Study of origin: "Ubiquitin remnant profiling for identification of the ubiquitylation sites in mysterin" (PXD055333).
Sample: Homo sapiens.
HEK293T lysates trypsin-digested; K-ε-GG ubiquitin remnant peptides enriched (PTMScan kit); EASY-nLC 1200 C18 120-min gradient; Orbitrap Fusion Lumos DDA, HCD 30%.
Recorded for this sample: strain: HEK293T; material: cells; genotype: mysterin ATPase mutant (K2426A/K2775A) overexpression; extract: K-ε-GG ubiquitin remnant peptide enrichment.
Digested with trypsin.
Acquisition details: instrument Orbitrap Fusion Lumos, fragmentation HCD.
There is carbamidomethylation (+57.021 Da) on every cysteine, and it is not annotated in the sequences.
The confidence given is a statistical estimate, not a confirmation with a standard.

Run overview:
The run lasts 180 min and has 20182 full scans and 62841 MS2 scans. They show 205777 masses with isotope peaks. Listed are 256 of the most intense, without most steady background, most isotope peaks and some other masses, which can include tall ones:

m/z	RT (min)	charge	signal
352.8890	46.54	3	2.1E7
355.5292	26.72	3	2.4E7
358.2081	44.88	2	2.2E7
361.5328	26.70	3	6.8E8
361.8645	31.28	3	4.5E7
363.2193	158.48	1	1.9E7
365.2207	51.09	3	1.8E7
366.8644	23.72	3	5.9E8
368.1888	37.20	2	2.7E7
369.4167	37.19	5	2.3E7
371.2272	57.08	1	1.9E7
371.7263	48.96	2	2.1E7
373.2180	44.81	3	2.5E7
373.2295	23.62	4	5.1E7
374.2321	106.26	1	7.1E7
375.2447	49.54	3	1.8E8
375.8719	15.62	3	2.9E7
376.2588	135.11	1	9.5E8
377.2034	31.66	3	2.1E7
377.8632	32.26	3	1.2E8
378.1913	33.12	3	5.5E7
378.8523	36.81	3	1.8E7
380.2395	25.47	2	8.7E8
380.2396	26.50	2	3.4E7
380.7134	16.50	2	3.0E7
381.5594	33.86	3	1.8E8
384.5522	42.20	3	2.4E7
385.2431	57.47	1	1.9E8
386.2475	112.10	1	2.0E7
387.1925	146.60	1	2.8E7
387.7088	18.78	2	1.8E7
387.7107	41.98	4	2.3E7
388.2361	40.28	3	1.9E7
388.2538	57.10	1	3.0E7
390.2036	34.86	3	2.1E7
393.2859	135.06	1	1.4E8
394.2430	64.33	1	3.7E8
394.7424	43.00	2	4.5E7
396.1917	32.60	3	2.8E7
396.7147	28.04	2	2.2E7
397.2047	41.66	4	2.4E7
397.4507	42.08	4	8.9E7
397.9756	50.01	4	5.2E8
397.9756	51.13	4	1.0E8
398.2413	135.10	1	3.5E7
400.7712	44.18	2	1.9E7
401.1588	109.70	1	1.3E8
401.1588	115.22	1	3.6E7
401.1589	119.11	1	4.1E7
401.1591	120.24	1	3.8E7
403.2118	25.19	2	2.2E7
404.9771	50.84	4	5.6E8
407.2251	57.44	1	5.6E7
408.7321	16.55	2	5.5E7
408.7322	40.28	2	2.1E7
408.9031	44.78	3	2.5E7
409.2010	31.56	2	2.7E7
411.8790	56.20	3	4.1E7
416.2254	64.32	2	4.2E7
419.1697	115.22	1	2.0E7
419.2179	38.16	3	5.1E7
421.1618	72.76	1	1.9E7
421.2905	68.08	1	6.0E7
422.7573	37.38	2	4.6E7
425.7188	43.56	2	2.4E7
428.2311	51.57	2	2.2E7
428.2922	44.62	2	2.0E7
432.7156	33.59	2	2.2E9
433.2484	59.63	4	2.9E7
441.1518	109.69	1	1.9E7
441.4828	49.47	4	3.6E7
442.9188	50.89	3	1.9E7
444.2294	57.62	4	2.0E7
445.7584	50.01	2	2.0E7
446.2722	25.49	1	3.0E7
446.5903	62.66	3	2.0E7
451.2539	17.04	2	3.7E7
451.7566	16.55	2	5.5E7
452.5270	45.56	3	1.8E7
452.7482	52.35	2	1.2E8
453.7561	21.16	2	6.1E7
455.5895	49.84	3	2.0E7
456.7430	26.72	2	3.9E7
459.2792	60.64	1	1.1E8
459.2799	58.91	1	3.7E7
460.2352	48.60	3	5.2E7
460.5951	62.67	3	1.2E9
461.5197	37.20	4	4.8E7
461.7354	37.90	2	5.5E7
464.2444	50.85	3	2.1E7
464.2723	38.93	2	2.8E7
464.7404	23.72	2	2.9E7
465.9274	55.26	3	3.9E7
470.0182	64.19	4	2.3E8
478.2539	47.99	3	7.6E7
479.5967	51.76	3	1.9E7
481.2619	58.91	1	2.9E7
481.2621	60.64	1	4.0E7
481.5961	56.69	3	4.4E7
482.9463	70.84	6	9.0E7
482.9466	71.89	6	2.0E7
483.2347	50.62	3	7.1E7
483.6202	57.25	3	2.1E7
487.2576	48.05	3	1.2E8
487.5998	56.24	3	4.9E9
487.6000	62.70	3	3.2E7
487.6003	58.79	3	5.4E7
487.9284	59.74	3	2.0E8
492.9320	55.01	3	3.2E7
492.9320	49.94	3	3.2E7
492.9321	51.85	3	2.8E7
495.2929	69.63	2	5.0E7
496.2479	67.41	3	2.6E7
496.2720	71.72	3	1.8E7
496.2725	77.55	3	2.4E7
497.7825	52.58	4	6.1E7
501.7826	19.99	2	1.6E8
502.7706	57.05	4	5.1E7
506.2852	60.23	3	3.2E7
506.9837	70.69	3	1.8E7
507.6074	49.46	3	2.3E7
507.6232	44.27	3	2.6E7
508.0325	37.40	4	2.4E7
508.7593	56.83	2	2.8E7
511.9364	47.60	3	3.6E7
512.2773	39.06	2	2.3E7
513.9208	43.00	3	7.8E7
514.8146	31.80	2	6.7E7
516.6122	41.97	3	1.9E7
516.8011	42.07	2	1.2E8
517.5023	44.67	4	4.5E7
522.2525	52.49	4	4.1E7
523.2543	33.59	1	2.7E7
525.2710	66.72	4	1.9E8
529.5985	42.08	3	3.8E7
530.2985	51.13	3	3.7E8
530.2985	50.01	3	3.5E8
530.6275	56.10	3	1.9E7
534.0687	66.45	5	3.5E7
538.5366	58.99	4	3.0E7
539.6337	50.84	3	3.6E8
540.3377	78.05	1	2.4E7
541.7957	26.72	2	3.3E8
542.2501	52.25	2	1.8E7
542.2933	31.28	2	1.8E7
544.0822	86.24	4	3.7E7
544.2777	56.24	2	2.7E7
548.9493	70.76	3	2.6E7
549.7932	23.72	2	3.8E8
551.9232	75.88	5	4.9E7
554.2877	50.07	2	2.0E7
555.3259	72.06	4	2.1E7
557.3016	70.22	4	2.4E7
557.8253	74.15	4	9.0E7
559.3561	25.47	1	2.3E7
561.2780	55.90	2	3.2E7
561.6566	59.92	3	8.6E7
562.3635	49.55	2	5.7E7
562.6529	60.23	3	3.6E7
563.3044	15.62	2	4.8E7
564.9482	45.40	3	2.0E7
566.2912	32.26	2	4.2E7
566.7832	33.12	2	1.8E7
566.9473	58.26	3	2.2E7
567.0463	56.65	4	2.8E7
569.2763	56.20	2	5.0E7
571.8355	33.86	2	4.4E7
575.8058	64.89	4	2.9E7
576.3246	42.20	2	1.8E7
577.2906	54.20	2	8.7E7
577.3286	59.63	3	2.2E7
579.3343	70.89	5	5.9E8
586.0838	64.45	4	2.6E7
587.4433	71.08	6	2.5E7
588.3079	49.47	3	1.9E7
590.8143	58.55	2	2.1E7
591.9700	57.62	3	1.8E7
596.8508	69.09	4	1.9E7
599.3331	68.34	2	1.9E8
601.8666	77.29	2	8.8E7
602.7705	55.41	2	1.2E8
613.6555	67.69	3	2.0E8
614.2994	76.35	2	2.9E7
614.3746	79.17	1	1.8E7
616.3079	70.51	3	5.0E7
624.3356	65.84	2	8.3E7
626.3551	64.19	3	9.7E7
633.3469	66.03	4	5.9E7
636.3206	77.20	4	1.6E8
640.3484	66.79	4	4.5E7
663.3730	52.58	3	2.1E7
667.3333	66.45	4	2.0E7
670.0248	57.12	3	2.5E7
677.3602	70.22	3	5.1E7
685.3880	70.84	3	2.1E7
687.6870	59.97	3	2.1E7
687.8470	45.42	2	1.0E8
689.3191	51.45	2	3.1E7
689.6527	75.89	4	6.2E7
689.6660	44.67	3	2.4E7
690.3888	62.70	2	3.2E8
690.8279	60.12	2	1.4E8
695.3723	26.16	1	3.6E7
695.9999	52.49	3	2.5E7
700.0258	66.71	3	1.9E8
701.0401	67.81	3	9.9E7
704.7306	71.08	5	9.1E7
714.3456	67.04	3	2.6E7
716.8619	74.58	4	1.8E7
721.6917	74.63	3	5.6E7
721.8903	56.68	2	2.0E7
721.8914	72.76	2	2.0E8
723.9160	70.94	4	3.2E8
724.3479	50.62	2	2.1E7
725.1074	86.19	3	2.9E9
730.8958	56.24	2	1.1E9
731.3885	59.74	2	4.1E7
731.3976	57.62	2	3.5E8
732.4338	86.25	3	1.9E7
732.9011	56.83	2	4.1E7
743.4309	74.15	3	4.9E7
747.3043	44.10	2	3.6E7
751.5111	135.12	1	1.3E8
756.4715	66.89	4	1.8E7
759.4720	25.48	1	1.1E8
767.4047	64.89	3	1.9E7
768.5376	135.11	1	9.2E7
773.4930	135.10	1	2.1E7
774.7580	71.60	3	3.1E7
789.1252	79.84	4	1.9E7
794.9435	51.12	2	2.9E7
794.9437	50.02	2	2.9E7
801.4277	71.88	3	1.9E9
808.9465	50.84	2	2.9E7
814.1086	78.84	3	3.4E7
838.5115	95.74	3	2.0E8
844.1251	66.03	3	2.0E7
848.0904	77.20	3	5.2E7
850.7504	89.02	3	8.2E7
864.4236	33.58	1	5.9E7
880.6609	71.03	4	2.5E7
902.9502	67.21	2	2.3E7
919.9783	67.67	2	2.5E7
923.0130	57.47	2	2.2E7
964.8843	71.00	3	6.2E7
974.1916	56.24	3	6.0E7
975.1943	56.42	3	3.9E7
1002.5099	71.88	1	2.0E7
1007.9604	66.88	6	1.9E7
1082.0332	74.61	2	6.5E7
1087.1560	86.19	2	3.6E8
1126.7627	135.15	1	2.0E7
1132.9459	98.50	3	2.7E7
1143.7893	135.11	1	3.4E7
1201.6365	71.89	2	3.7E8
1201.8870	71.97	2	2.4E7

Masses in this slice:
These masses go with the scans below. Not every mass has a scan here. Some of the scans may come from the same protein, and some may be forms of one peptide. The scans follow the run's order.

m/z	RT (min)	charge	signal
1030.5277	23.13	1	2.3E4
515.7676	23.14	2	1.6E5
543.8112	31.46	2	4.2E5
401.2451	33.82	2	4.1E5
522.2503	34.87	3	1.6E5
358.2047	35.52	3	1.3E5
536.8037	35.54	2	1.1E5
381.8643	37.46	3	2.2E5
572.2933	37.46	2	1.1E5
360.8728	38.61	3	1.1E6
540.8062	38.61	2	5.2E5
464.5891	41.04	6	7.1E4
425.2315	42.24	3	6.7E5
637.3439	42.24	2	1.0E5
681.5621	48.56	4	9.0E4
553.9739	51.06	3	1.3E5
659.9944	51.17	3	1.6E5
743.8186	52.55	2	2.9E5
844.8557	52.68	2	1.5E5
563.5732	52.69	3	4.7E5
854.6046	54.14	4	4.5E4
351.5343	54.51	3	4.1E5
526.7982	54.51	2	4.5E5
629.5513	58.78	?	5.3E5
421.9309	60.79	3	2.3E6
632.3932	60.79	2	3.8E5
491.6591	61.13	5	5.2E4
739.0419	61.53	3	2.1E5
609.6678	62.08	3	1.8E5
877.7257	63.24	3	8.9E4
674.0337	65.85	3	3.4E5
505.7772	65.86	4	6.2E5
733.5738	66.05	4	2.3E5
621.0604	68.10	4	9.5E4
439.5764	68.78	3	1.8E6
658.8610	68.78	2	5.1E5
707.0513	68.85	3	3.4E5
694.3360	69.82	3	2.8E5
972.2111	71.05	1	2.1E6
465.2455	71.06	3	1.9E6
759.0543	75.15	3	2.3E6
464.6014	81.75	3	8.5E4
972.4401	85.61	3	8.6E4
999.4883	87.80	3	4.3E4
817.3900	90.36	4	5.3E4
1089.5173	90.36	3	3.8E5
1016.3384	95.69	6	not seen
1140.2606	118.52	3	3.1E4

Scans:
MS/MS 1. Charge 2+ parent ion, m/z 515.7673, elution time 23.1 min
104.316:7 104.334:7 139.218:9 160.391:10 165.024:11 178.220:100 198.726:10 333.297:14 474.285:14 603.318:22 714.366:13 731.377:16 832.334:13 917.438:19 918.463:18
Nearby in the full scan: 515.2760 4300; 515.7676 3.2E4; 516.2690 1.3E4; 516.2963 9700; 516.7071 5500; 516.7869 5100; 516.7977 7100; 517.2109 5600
Explained peaks:
- y3, 474.285
- y4, 603.318
- y5, 731.377
- y7, 917.438
- y5-NH3, 714.366
Putative IDs:
  LGEQEGK(gg)R	0.99

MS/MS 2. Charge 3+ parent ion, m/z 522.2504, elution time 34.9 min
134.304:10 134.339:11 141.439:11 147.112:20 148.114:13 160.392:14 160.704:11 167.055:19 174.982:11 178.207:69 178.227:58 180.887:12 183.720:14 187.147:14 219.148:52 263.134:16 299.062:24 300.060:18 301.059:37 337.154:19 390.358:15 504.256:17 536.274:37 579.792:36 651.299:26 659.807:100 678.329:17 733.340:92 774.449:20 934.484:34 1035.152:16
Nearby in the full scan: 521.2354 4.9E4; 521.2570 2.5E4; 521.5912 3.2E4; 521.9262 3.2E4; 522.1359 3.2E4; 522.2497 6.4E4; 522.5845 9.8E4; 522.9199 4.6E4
Explained peaks:
- y1, 147.112
- y6, 774.449
- y7, 934.484
- y8 2+, 536.274
- y9 2+, 579.792
- y10 2+, 659.807
- y11 2+, 733.340
- y10-NH3 2+, 651.299
- a2, 219.148
Putative IDs:
  VFCSHCGNK(gg)TLK	0.55
  VFCSHCGNKTLK(gg)	0.40
Positional isomers that this scan does not fully resolve.

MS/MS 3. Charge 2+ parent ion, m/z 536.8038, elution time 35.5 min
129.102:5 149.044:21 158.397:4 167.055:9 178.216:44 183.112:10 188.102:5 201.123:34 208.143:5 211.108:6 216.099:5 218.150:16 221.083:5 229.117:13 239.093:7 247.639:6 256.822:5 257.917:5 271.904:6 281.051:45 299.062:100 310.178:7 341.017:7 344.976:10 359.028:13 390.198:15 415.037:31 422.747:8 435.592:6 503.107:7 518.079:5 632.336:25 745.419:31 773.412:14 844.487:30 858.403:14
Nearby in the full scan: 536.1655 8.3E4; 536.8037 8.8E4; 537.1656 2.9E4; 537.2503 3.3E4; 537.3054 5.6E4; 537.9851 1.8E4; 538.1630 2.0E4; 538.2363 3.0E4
Explained peaks:
- y2, 218.150
- y4, 390.198
- y5, 632.336
- y6, 745.419
- y7, 844.487
- y7 2+, 422.747
- b2, 229.117
- y1-H2O, 129.102
- b2-H2O, 211.108
- b3-H2O, 310.178
- a2, 201.123
Putative IDs:
  EVVLK(gg)GDAK	0.99

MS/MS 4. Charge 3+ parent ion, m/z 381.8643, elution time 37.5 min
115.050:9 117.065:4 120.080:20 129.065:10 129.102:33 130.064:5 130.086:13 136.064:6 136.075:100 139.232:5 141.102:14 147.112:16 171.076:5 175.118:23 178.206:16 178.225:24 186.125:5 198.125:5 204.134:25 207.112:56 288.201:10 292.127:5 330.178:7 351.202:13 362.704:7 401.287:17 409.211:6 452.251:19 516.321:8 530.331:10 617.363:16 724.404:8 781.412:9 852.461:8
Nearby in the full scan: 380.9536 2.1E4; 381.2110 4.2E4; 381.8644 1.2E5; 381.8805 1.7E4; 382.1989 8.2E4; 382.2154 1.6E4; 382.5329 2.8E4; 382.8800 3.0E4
Explained peaks:
- y1, 147.112
- y2, 204.134
- y3, 351.202
- y4, 452.251
- y6, 781.412
- y7, 852.461
- b3, 292.127
- y1-H2O, 129.102
- y1-NH3, 130.086
- y2-H2O, 186.125
- a2, 207.112
- internal GA, 129.065
- internal SK(gg), 330.178
- imm F, 120.080
- imm Y, 136.075
Putative IDs:
  AYGASK(gg)TFGK	0.99

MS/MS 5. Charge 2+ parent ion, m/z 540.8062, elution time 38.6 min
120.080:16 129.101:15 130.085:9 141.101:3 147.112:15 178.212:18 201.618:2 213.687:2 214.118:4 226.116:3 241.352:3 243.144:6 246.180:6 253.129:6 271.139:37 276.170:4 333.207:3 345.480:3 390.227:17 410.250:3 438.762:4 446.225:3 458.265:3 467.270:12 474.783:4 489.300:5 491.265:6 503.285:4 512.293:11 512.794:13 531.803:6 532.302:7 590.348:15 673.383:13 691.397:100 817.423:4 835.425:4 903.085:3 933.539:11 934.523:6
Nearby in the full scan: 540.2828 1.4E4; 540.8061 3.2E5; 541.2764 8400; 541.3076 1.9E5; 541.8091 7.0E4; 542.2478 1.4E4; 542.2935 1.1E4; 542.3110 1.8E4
Explained peaks:
- y1, 147.112
- y2, 246.180
- y3, 333.207
- y5, 489.300
- y6, 590.348
- y7, 691.397
- y8, 933.539
- y8 2+, 467.270
- b3, 491.265
- b7, 835.425
- y1-H2O, 129.101
- y1-NH3, 130.085
- y7-H2O, 673.383
- y8-H2O 2+, 458.265
- b7-H2O, 817.423
- parent-H2O 2+, 531.803
- imm F, 120.080
- parent-H2O 2+ isotope, 532.302
Putative IDs:
  FK(gg)TTVGSVK	0.99

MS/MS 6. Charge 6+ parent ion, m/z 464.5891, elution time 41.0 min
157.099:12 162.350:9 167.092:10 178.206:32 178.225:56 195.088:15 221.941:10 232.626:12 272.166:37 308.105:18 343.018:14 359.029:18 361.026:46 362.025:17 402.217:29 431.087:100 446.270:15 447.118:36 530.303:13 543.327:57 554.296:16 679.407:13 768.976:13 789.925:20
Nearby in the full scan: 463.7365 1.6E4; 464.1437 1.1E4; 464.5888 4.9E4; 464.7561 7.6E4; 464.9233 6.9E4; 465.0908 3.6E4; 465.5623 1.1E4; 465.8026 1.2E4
Explained peaks:
- y4, 446.270
- y5, 543.327
- y5 2+, 272.166
- y11 2+, 554.296
- y12 3+, 402.217
- b2, 195.088
- b15 2+, 789.925
- a2, 167.092
Putative IDs:
  GHSAQIAKPIRPGQHPAASPTHPSAIR	0.60

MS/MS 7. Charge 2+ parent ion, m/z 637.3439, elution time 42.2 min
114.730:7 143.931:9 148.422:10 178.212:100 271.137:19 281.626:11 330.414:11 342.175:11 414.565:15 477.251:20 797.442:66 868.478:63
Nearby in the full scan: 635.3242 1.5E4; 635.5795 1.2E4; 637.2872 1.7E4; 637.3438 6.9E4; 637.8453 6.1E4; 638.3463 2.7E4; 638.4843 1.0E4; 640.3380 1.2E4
Explained peaks:
- y6, 797.442
- y7, 868.478
- b3, 477.251
Putative IDs:
  YK(gg)APFHQLR	0.90

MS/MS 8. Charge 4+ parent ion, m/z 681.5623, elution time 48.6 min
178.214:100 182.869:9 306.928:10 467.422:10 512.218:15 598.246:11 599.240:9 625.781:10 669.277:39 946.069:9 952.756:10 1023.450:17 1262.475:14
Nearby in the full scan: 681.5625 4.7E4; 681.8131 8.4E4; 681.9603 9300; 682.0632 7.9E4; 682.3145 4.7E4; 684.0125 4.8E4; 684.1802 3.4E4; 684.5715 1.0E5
Explained peaks:
- b5, 598.246
- b6, 669.277
- b9 2+, 512.218
- b11 2+, 625.781
Putative IDs:
  TACHQAPEQVQVLSSK(gg)SHQNNMD	0.60

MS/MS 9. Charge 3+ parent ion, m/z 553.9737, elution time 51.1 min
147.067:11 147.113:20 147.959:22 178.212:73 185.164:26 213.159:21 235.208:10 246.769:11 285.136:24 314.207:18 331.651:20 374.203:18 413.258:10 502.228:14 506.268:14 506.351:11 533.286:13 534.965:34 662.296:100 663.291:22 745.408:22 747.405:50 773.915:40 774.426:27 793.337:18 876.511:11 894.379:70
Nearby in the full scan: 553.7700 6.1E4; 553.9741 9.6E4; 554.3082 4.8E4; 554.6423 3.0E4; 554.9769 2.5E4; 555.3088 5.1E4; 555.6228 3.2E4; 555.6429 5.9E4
Explained peaks:
- y1, 147.113
- y6, 747.405
- y6 2+, 374.203
- y12 2+, 745.408
- y13 2+, 773.915
- b3, 413.258
- internal GK(gg)DS, 502.228
Putative IDs:
  LGK(gg)DSGLKPFEQVK	0.65
  LGKDSGLK(gg)PFEQVK	0.25
Positional isomers that this scan does not fully resolve.

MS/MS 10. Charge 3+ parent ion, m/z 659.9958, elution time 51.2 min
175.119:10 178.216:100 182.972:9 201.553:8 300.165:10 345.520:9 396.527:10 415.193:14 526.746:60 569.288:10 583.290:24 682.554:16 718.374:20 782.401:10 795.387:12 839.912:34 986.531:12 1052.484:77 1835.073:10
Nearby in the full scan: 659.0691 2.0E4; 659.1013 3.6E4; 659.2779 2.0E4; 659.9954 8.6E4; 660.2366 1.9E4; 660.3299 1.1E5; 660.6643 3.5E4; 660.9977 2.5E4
Explained peaks:
- y1, 175.119
- y6, 795.387
- y8, 1052.484
- y8 2+, 526.746
- y9 2+, 583.290
- y13 2+, 782.401
- y14 2+, 839.912
- b2, 300.165
- b3, 415.193
Putative IDs:
  GK(gg)DELGVLPCQHAFHR	0.90

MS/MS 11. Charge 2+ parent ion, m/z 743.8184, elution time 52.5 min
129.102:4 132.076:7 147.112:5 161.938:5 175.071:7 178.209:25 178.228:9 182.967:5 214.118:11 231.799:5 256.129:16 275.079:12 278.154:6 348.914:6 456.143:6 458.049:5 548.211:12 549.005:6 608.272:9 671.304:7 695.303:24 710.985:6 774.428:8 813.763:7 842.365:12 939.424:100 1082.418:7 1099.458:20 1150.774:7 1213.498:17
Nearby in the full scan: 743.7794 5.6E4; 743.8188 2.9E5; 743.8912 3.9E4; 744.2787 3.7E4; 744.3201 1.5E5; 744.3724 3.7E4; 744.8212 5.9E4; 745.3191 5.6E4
Explained peaks:
- y1, 147.112
- y2, 278.154
- y5, 608.272
- y6, 695.303
- y7, 842.365
- y8, 939.424
- y9, 1099.458
- y10, 1213.498
- b2, 175.071
- b5, 548.211
- y1-H2O, 129.102
- y9-NH3, 1082.418
- b3-H2O, 256.129
- internal VN, 214.118
- internal NC, 275.079
Putative IDs:
  SSVNCPFSSQDMK	0.99

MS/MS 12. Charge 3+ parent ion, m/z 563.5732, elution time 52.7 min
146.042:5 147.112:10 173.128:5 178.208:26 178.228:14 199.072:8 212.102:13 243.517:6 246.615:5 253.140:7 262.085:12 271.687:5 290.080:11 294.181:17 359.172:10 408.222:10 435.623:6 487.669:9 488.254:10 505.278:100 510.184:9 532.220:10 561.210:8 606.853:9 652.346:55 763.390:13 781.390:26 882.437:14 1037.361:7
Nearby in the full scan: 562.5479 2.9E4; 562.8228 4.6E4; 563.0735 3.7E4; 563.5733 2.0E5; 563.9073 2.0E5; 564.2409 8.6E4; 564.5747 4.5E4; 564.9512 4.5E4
Explained peaks:
- y1, 147.112
- y2, 294.181
- y3, 408.222
- y4, 505.278
- y4 2+, 253.140
- y5, 652.346
- y6, 781.390
- y7, 882.437
- b2, 290.080
- b3, 532.220
- b7, 1037.361
- y4-NH3, 488.254
- y6-H2O, 763.390
- b7-H2O 2+, 510.184
- a2, 262.085
- internal PN, 212.102
- internal FPN, 359.172
Putative IDs:
  CEK(gg)CDTEFPNFK	0.99

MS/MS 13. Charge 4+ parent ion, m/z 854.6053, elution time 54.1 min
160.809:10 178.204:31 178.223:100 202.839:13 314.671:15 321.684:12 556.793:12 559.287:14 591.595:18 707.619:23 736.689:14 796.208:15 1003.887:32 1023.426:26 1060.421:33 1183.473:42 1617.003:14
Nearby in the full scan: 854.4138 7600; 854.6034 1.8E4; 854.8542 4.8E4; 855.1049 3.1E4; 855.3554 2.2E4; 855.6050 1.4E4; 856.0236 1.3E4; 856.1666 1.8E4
Explained peaks:
- y5, 559.287
- y9, 1023.426
- y10, 1183.473
- b17 2+, 1003.887
- b18 2+, 1060.421
Putative IDs:
  KK(gg)DKDDDGGEDDDANCNLICGDEYGPETR	0.20
  K(gg)KDKDDDGGEDDDANCNLICGDEYGPETR	0.20
  KKDK(gg)DDDGGEDDDANCNLICGDEYGPETR	0.20
Positional isomers that this scan does not fully resolve.

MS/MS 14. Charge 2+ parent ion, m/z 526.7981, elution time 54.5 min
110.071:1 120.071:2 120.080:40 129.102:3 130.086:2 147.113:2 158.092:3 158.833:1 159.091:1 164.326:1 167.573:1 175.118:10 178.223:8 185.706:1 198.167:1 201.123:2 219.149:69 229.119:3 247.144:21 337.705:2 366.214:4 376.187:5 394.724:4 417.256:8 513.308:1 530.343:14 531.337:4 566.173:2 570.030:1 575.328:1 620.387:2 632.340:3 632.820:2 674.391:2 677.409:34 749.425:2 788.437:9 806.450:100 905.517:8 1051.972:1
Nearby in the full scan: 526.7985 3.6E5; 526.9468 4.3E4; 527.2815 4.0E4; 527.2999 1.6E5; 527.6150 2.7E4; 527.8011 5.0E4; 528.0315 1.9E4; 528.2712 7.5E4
Explained peaks:
- y1, 175.118
- y2, 417.256
- y3, 530.343
- y4, 677.409
- y5, 806.450
- y6, 905.517
- b2, 247.144
- b3, 376.187
- y1-NH3, 158.092
- y5-H2O, 788.437
- y5-H2O 2+, 394.724
- a2, 219.149
- internal VE-CO, 201.123
- internal VE, 229.119
- internal EFLK(gg), 632.340
- imm F, 120.080
Putative IDs:
  FVEFLK(gg)R	0.99

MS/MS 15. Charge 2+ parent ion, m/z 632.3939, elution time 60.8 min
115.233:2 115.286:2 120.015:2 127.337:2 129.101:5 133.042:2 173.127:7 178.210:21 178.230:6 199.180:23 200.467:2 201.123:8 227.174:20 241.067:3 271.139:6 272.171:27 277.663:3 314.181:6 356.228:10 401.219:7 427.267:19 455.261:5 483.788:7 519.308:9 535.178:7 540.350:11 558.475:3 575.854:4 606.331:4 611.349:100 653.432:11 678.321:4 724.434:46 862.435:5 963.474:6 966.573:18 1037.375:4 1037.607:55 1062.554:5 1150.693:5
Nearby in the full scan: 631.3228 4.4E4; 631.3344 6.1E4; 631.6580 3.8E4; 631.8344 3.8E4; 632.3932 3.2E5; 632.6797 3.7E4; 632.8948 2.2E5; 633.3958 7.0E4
Explained peaks:
- y2, 272.171
- y3, 401.219
- y5, 611.349
- y6, 724.434
- y7, 966.573
- y7 2+, 483.788
- y8, 1037.607
- y8 2+, 519.308
- y9, 1150.693
- y9 2+, 575.854
- b2, 227.174
- b4, 540.350
- b5, 653.432
- a2, 199.180
- internal AK(gg), 314.181
- internal K(gg)L, 356.228
- internal LAK(gg), 427.267
Putative IDs:
  ILAK(gg)LPIEPR	0.99

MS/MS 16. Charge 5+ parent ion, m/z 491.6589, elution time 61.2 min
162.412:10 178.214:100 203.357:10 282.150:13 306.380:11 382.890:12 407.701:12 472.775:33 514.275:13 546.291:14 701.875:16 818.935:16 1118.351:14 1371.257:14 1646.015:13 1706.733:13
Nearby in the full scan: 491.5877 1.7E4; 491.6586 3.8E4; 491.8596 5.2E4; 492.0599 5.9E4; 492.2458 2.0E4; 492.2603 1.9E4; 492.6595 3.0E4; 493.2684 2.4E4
Explained peaks:
- y7 2+, 472.775
- y11 2+, 701.875
- y13 2+, 818.935
- y13 3+, 546.291
Putative IDs:
  GGK(gg)YAINPHLTEDQRFPQLR	0.60

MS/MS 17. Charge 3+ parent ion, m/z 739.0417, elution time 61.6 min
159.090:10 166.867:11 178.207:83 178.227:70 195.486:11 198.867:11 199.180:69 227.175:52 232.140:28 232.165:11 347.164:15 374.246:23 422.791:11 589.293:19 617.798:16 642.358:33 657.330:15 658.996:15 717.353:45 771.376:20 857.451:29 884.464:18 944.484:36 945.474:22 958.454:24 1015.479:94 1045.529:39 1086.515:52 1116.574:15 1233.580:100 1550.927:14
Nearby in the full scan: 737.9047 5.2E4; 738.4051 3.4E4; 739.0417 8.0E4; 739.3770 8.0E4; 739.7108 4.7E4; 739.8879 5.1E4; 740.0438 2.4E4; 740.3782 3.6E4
Explained peaks:
- y5, 642.358
- y8, 857.451
- y9, 944.484
- y10, 1045.529
- y11, 1116.574
- b6, 771.376
- b7, 884.464
- y13-H2O 2+, 657.330
- imm W, 159.090
Putative IDs:
  K(gg)EAAWAITNATSGGTPEQIR	0.90

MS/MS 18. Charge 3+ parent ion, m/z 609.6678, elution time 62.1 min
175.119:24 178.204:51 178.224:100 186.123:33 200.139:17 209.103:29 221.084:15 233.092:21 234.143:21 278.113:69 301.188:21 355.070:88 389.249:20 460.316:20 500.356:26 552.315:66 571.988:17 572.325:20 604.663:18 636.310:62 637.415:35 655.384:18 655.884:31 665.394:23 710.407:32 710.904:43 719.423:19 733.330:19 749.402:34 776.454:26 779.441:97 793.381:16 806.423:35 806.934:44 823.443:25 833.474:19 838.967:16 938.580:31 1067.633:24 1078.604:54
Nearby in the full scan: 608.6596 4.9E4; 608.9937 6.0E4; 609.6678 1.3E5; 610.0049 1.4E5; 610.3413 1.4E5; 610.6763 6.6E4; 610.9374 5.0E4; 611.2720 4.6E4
Explained peaks:
- y1, 175.119
- y3, 389.249
- y4, 552.315
- y5, 665.394
- y6, 779.441
- y8, 1078.604
- b2, 209.103
- b6, 636.310
- b7, 749.402
- b8, 806.423
- y3-H2O 2+, 186.123
Putative IDs:
  HAALQDIGK(gg)NIYTIR	0.99

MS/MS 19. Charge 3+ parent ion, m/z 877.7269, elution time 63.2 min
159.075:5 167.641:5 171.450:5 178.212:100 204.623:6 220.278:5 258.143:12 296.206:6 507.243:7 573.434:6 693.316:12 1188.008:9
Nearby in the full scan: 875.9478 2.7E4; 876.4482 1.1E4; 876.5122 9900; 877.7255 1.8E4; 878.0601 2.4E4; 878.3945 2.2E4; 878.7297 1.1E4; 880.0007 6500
Explained peaks:
- y5, 507.243
- y6, 693.316
- b2, 159.075
- b3, 258.143
Putative IDs:
  TGVAGEDMQDNSGTYGK(gg)IWEGSSK	0.60

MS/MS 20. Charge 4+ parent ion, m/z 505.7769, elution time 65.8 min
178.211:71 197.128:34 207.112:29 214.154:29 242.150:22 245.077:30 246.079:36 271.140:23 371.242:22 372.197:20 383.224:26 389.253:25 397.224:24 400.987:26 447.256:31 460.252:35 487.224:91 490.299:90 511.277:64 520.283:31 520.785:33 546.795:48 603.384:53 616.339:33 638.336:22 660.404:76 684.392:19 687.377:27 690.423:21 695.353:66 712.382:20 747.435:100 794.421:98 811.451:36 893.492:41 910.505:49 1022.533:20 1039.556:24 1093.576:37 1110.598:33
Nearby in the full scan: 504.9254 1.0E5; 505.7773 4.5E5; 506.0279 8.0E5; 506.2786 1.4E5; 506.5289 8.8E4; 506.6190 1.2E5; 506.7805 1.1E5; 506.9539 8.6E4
Explained peaks:
- y2, 389.253
- y3, 490.299
- y4, 603.384
- y5, 660.404
- y6, 747.435
- b2, 242.150
- b6, 712.382
- b7, 811.451
- b8, 910.505
- b9, 1039.556
- b9 2+, 520.283
- b10, 1110.598
- y2-H2O, 371.242
- b5-NH3, 638.336
- b6-NH3, 695.353
- b7-NH3, 794.421
- b7-H2O 2+, 397.224
- b8-NH3, 893.492
- b9-NH3, 1022.533
- b9-H2O 2+, 511.277
- b10-NH3, 1093.576
- b10-H2O 2+, 546.795
- a2, 214.154
- b9 2+ isotope, 520.785
Putative IDs:
  QLYHLGVVEAYSGLTK(gg)K	0.99

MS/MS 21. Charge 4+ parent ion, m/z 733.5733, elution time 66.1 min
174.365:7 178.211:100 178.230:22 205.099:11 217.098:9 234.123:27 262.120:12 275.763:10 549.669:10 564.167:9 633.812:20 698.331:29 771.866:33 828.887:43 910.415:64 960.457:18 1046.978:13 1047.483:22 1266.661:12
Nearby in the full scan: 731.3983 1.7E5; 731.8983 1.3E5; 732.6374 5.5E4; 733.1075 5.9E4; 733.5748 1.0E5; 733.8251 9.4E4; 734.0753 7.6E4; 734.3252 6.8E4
Explained peaks:
- y9 2+, 633.812
- y10 2+, 698.331
- y11 2+, 771.866
- y12 2+, 828.887
- y13 2+, 910.415
- y16 2+, 1046.978
- b2, 262.120
- a2, 234.123
- y16 2+ isotope, 1047.483
Putative IDs:
  NFTMDTESSVYNFEGEDYREK(gg)QK	0.60
  NFTMDTESSVYNFEGEDYREKQK(gg)	0.25
Positional isomers that this scan does not fully resolve.

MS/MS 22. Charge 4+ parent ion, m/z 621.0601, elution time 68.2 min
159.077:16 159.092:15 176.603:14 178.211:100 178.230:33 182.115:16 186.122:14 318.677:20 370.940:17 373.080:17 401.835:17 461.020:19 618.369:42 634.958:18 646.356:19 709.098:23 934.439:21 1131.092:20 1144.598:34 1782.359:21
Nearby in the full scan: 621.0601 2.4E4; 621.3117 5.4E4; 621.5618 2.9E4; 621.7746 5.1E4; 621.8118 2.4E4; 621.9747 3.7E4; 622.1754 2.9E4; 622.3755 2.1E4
Explained peaks:
- y5, 646.356
- y7, 934.439
- y9, 1144.598
- b2, 159.077
- imm W, 159.092
Putative IDs:
  SAAHSPLDTSK(gg)QPLCQLWAEK	0.60

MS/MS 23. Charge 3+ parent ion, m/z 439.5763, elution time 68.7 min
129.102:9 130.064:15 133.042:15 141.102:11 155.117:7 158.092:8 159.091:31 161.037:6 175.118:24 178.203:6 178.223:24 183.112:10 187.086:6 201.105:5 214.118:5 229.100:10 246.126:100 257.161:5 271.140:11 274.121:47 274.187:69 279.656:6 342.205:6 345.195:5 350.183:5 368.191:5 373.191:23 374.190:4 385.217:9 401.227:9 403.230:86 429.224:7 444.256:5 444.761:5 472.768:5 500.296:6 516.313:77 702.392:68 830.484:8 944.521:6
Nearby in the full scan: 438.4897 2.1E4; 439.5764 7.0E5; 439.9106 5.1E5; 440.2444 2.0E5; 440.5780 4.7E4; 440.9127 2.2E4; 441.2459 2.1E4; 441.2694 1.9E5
Explained peaks:
- y1, 175.118
- y2, 274.187
- y3, 403.230
- y4, 516.313
- y5, 702.392
- y6, 944.521
- y6 2+, 472.768
- b2, 274.121
- b3, 373.191
- y1-NH3, 158.092
- y2-NH3, 257.161
- y3-H2O, 385.217
- a1, 133.042
- a2, 246.126
- a3, 345.195
- internal K(gg)W-CO, 401.227
- internal K(gg)W, 429.224
- imm W, 159.091
Putative IDs:
  CLVK(gg)WLEVR	0.99

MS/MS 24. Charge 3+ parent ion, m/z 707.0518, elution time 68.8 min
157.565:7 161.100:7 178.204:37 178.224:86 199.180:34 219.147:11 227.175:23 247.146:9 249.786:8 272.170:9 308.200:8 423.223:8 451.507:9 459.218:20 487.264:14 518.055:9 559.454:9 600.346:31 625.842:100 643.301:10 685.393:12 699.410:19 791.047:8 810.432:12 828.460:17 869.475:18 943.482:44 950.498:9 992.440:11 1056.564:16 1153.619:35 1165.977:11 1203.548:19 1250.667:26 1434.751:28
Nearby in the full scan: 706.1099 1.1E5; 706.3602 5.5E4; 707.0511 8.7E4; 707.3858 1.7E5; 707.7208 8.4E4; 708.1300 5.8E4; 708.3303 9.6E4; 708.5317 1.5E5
Explained peaks:
- y2, 272.170
- y4, 487.264
- y5, 600.346
- y6, 699.410
- y7, 828.460
- y8, 943.482
- y9, 1056.564
- y10, 1153.619
- y11, 1250.667
- y11 2+, 625.842
- y13, 1434.751
- b2, 227.175
- b5, 685.393
- b7, 869.475
- y7-H2O, 810.432
- a2, 199.180
- internal PPID, 423.223
- internal SK(gg)E, 459.218
Putative IDs:
  LLSK(gg)EPSPPIDEVINTPR	0.99

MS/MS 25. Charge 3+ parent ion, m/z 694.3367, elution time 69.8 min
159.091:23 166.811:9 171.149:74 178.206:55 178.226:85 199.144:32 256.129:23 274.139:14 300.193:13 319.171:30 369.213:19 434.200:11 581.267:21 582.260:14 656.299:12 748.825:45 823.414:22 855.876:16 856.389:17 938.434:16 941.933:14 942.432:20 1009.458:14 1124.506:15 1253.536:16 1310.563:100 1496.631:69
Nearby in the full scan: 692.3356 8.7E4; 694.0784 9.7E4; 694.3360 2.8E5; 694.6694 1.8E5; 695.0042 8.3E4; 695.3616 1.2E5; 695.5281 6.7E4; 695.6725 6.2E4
Explained peaks:
- y3, 319.171
- y4, 434.200
- y5, 581.267
- y6, 823.414
- y7, 938.434
- y8, 1009.458
- y9, 1124.506
- y10, 1253.536
- y11, 1310.563
- y12, 1496.631
- y12 2+, 748.825
- y14 2+, 855.876
- y16 2+, 941.933
- b2, 199.144
- b3, 300.193
- a2, 171.149
- internal TAT-H2O, 256.129
- internal TAT, 274.139
- imm W, 159.091
- y16 2+ isotope, 942.432
Putative IDs:
  VVTATLWGEDADK(gg)FDGSR	0.99

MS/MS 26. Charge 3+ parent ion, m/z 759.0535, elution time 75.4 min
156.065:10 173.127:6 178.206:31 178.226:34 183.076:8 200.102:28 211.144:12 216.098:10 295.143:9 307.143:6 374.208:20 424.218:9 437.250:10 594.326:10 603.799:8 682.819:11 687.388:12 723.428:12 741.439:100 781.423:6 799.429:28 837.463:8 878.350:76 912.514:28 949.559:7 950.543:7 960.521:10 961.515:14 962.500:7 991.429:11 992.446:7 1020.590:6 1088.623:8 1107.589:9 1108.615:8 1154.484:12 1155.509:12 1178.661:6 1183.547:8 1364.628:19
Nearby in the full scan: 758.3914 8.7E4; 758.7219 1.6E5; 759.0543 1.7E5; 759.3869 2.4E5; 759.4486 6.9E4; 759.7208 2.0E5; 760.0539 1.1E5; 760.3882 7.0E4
Explained peaks:
- y3, 424.218
- y5, 594.326
- y7, 949.559
- y8, 1020.590
- y10, 1178.661
- b2, 200.102
- b2-NH3, 183.076
Putative IDs:
  AQFFVEDASTASALK(gg)AVNYK via the M+1 peak	0.70
  AQFFVEDASTASALKAVNYK(gg) via the M+1 peak	0.15
Positional isomers that this scan does not fully resolve.

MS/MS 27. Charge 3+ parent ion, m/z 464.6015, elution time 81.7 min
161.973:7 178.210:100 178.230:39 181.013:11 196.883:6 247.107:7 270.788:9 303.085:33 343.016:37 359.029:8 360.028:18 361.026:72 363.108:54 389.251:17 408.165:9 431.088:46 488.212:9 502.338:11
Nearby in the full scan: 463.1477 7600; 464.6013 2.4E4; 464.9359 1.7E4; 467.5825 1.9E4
Explained peaks: no assignments
Putative IDs: none found

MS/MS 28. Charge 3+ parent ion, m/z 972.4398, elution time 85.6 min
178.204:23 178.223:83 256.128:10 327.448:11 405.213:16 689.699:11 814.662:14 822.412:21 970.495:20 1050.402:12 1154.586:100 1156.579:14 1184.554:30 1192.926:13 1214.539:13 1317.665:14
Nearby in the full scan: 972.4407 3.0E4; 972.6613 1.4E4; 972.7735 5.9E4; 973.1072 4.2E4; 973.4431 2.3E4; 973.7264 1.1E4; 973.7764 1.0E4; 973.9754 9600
Explained peaks:
- y8, 970.495
- y10, 1154.586
- y11, 1317.665
- y19 2+, 1184.554
- b3-H2O, 256.128
Putative IDs:
  SSVNCPFSSQDM(ox)K(gg)YPSPFFVFGEK	0.60

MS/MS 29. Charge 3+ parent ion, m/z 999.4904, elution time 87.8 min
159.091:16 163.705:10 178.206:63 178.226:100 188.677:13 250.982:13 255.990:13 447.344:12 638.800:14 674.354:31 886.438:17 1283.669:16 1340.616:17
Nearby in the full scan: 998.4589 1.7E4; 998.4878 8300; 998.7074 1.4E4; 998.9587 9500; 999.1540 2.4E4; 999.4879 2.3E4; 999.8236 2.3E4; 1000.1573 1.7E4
Explained peaks:
- y6, 674.354
- y8, 886.438
- y12, 1340.616
- b11, 1283.669
- imm W, 159.091
Putative IDs:
  VK(gg)VWGNVGTVEWADPIEDPDPEVMAK via the M+1 peak	0.60

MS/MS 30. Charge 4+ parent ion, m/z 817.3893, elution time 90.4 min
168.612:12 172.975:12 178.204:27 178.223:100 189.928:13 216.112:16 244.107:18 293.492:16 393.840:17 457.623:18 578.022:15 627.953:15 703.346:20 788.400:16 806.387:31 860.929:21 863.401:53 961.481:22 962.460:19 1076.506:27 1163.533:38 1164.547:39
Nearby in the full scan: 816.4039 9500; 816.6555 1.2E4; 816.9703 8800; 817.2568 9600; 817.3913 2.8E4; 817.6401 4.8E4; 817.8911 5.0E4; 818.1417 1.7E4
Explained peaks:
- y7, 806.387
- y8, 863.401
- y9, 962.460
- y11, 1076.506
- y12, 1163.533
- y13 2+, 703.346
- y16 2+, 860.929
- b2, 244.107
- a2, 216.112
Putative IDs:
  GWFDAEGQALDGVSISDLK(gg)SGGVGGSNTNWK	0.90

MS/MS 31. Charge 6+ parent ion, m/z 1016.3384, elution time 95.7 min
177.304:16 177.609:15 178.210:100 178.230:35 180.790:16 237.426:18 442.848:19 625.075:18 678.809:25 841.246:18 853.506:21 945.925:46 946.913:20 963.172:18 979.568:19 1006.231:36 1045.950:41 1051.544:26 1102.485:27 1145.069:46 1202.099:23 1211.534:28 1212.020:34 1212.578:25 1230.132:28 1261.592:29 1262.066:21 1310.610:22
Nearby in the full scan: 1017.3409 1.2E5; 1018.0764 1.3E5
Explained peaks: no assignments
Putative IDs: not identified

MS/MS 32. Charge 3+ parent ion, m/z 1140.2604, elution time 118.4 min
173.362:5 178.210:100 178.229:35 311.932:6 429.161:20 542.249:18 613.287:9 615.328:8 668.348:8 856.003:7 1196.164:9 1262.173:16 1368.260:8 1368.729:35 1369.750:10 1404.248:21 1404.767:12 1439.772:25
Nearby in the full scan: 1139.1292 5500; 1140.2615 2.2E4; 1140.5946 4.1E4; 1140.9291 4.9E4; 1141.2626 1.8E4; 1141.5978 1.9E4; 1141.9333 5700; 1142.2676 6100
Explained peaks:
- y6, 668.348
- y21 2+, 1196.164
- y25 2+, 1368.260
- b4, 429.161
- b5, 542.249
- b6, 613.287
Putative IDs:
  (ac)-AEEGIAAGGVMDVNTALQEVLK(gg)TALIHDGLAR	0.60

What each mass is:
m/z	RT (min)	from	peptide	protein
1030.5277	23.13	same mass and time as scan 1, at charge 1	LGEQEGK(gg)R	KPNA6
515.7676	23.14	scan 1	LGEQEGK(gg)R	KPNA6
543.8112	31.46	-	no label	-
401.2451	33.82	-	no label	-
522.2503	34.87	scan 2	VFCSHCGNK(gg)TLK (site uncertain)	NOB1
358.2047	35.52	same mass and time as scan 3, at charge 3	EVVLK(gg)GDAK	RNF122
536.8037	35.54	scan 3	EVVLK(gg)GDAK	RNF122
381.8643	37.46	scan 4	AYGASK(gg)TFGK	RPA1
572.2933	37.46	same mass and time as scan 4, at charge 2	AYGASK(gg)TFGK	RPA1
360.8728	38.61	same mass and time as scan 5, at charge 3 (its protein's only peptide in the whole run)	FK(gg)TTVGSVK	AP1M1 (rests on one peptide)
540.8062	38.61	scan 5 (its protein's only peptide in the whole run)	FK(gg)TTVGSVK	AP1M1 (rests on one peptide)
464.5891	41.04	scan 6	GHSAQIAKPIRPGQHPAASPTHPSAIR (uncertain)	KIF5B, if the peptide is right
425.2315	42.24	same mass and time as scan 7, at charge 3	YK(gg)APFHQLR	SMARCA5 (or a close relative)
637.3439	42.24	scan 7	YK(gg)APFHQLR	SMARCA5 (or a close relative)
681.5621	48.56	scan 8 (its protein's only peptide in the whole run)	TACHQAPEQVQVLSSK(gg)SHQNNMD (uncertain)	CHPT1, if the peptide is right (rests on one peptide)
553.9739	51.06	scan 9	LGK(gg)DSGLKPFEQVK (site uncertain)	ACSL1
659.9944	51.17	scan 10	GK(gg)DELGVLPCQHAFHR	RNF122
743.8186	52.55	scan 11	SSVNCPFSSQDMK	DHX9
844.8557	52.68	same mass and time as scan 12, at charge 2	CEK(gg)CDTEFPNFK	RPA1
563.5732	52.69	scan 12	CEK(gg)CDTEFPNFK	RPA1
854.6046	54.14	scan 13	KK(gg)DKDDDGGEDDDANCNLICGDEYGPETR (only a guess)	DHX9, if the peptide is right
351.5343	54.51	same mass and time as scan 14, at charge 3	FVEFLK(gg)R	KPNA6 (or a close relative)
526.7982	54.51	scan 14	FVEFLK(gg)R	KPNA6 (or a close relative)
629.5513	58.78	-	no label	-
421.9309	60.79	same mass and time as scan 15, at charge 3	ILAK(gg)LPIEPR	DHX9
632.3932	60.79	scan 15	ILAK(gg)LPIEPR	DHX9
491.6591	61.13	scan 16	GGK(gg)YAINPHLTEDQRFPQLR (uncertain)	NOB1, if the peptide is right
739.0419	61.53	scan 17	K(gg)EAAWAITNATSGGTPEQIR	KPNA6 (or a close relative)
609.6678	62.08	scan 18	HAALQDIGK(gg)NIYTIR	NOB1
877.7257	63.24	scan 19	TGVAGEDMQDNSGTYGK(gg)IWEGSSK (uncertain)	PRKCD, if the peptide is right
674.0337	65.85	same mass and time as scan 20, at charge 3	QLYHLGVVEAYSGLTK(gg)K	DHX9
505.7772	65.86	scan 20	QLYHLGVVEAYSGLTK(gg)K	DHX9
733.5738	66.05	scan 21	NFTMDTESSVYNFEGEDYREK(gg)QK (site uncertain)	SMARCA5
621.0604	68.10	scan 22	SAAHSPLDTSK(gg)QPLCQLWAEK (uncertain)	SLCO4A1, if the peptide is right
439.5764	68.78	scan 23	CLVK(gg)WLEVR	RNF122
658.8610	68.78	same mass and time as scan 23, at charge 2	CLVK(gg)WLEVR	RNF122
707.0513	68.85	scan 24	LLSK(gg)EPSPPIDEVINTPR	KPNA6
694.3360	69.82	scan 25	VVTATLWGEDADK(gg)FDGSR	RPA1
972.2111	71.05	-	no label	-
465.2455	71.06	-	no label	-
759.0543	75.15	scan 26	AQFFVEDASTASALK(gg)AVNYK via the M+1 peak (site uncertain)	NXF1
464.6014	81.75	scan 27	no label	-
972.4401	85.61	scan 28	SSVNCPFSSQDM(ox)K(gg)YPSPFFVFGEK (uncertain)	DHX9, if the peptide is right
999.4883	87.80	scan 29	VK(gg)VWGNVGTVEWADPIEDPDPEVMAK via the M+1 peak (uncertain)	SYNCRIP, if the peptide is right
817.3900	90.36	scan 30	GWFDAEGQALDGVSISDLK(gg)SGGVGGSNTNWK	RPA1
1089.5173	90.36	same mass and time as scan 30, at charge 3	GWFDAEGQALDGVSISDLK(gg)SGGVGGSNTNWK	RPA1
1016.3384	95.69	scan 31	no label	-
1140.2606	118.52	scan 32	(ac)-AEEGIAAGGVMDVNTALQEVLK(gg)TALIHDGLAR (uncertain)	RPS12, if the peptide is right

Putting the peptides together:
- Scans 1, 14, 17 and 24: 4 peptides of Importin subunit alpha-7 (KPNA6, O60684). These scans cover residues 107-124, 129-135, 396-415 and 451-458 of its 536 residues. 2 of the peptides could also come from a close relative.
- Scans 2 and 18: 2 peptides of RNA-binding protein NOB1 (NOB1, Q9ULX3). These scans cover residues 17-31 and 283-294 of its 412 residues. Scan 16 may belong here too.
- Scans 3, 10 and 23: 3 peptides of RING finger protein 122 (RNF122, Q9H9V4). These scans cover residues 76-84, 102-117 and 119-127 of its 155 residues.
- Scans 4, 12, 25 and 30: 4 peptides of Replication protein A 70 kDa DNA-binding subunit (RPA1, P27694). These scans cover residues 158-167, 355-372, 413-443 and 500-511 of its 616 residues.
- Scans 7 and 21: 2 peptides of SWI/SNF-related matrix-associated actin-dependent regulator of chromatin subfamily A member 5 (SMARCA5, O60264). These scans cover residues 702-724 and 928-936 of its 1052 residues. 1 of the peptides could also come from a close relative.
- Scans 11, 15 and 20: 3 peptides of ATP-dependent RNA helicase A (DHX9, Q08211). These scans cover residues 249-265, 854-863 and 1025-1037 of its 1270 residues. Scans 13 and 28 may belong here too.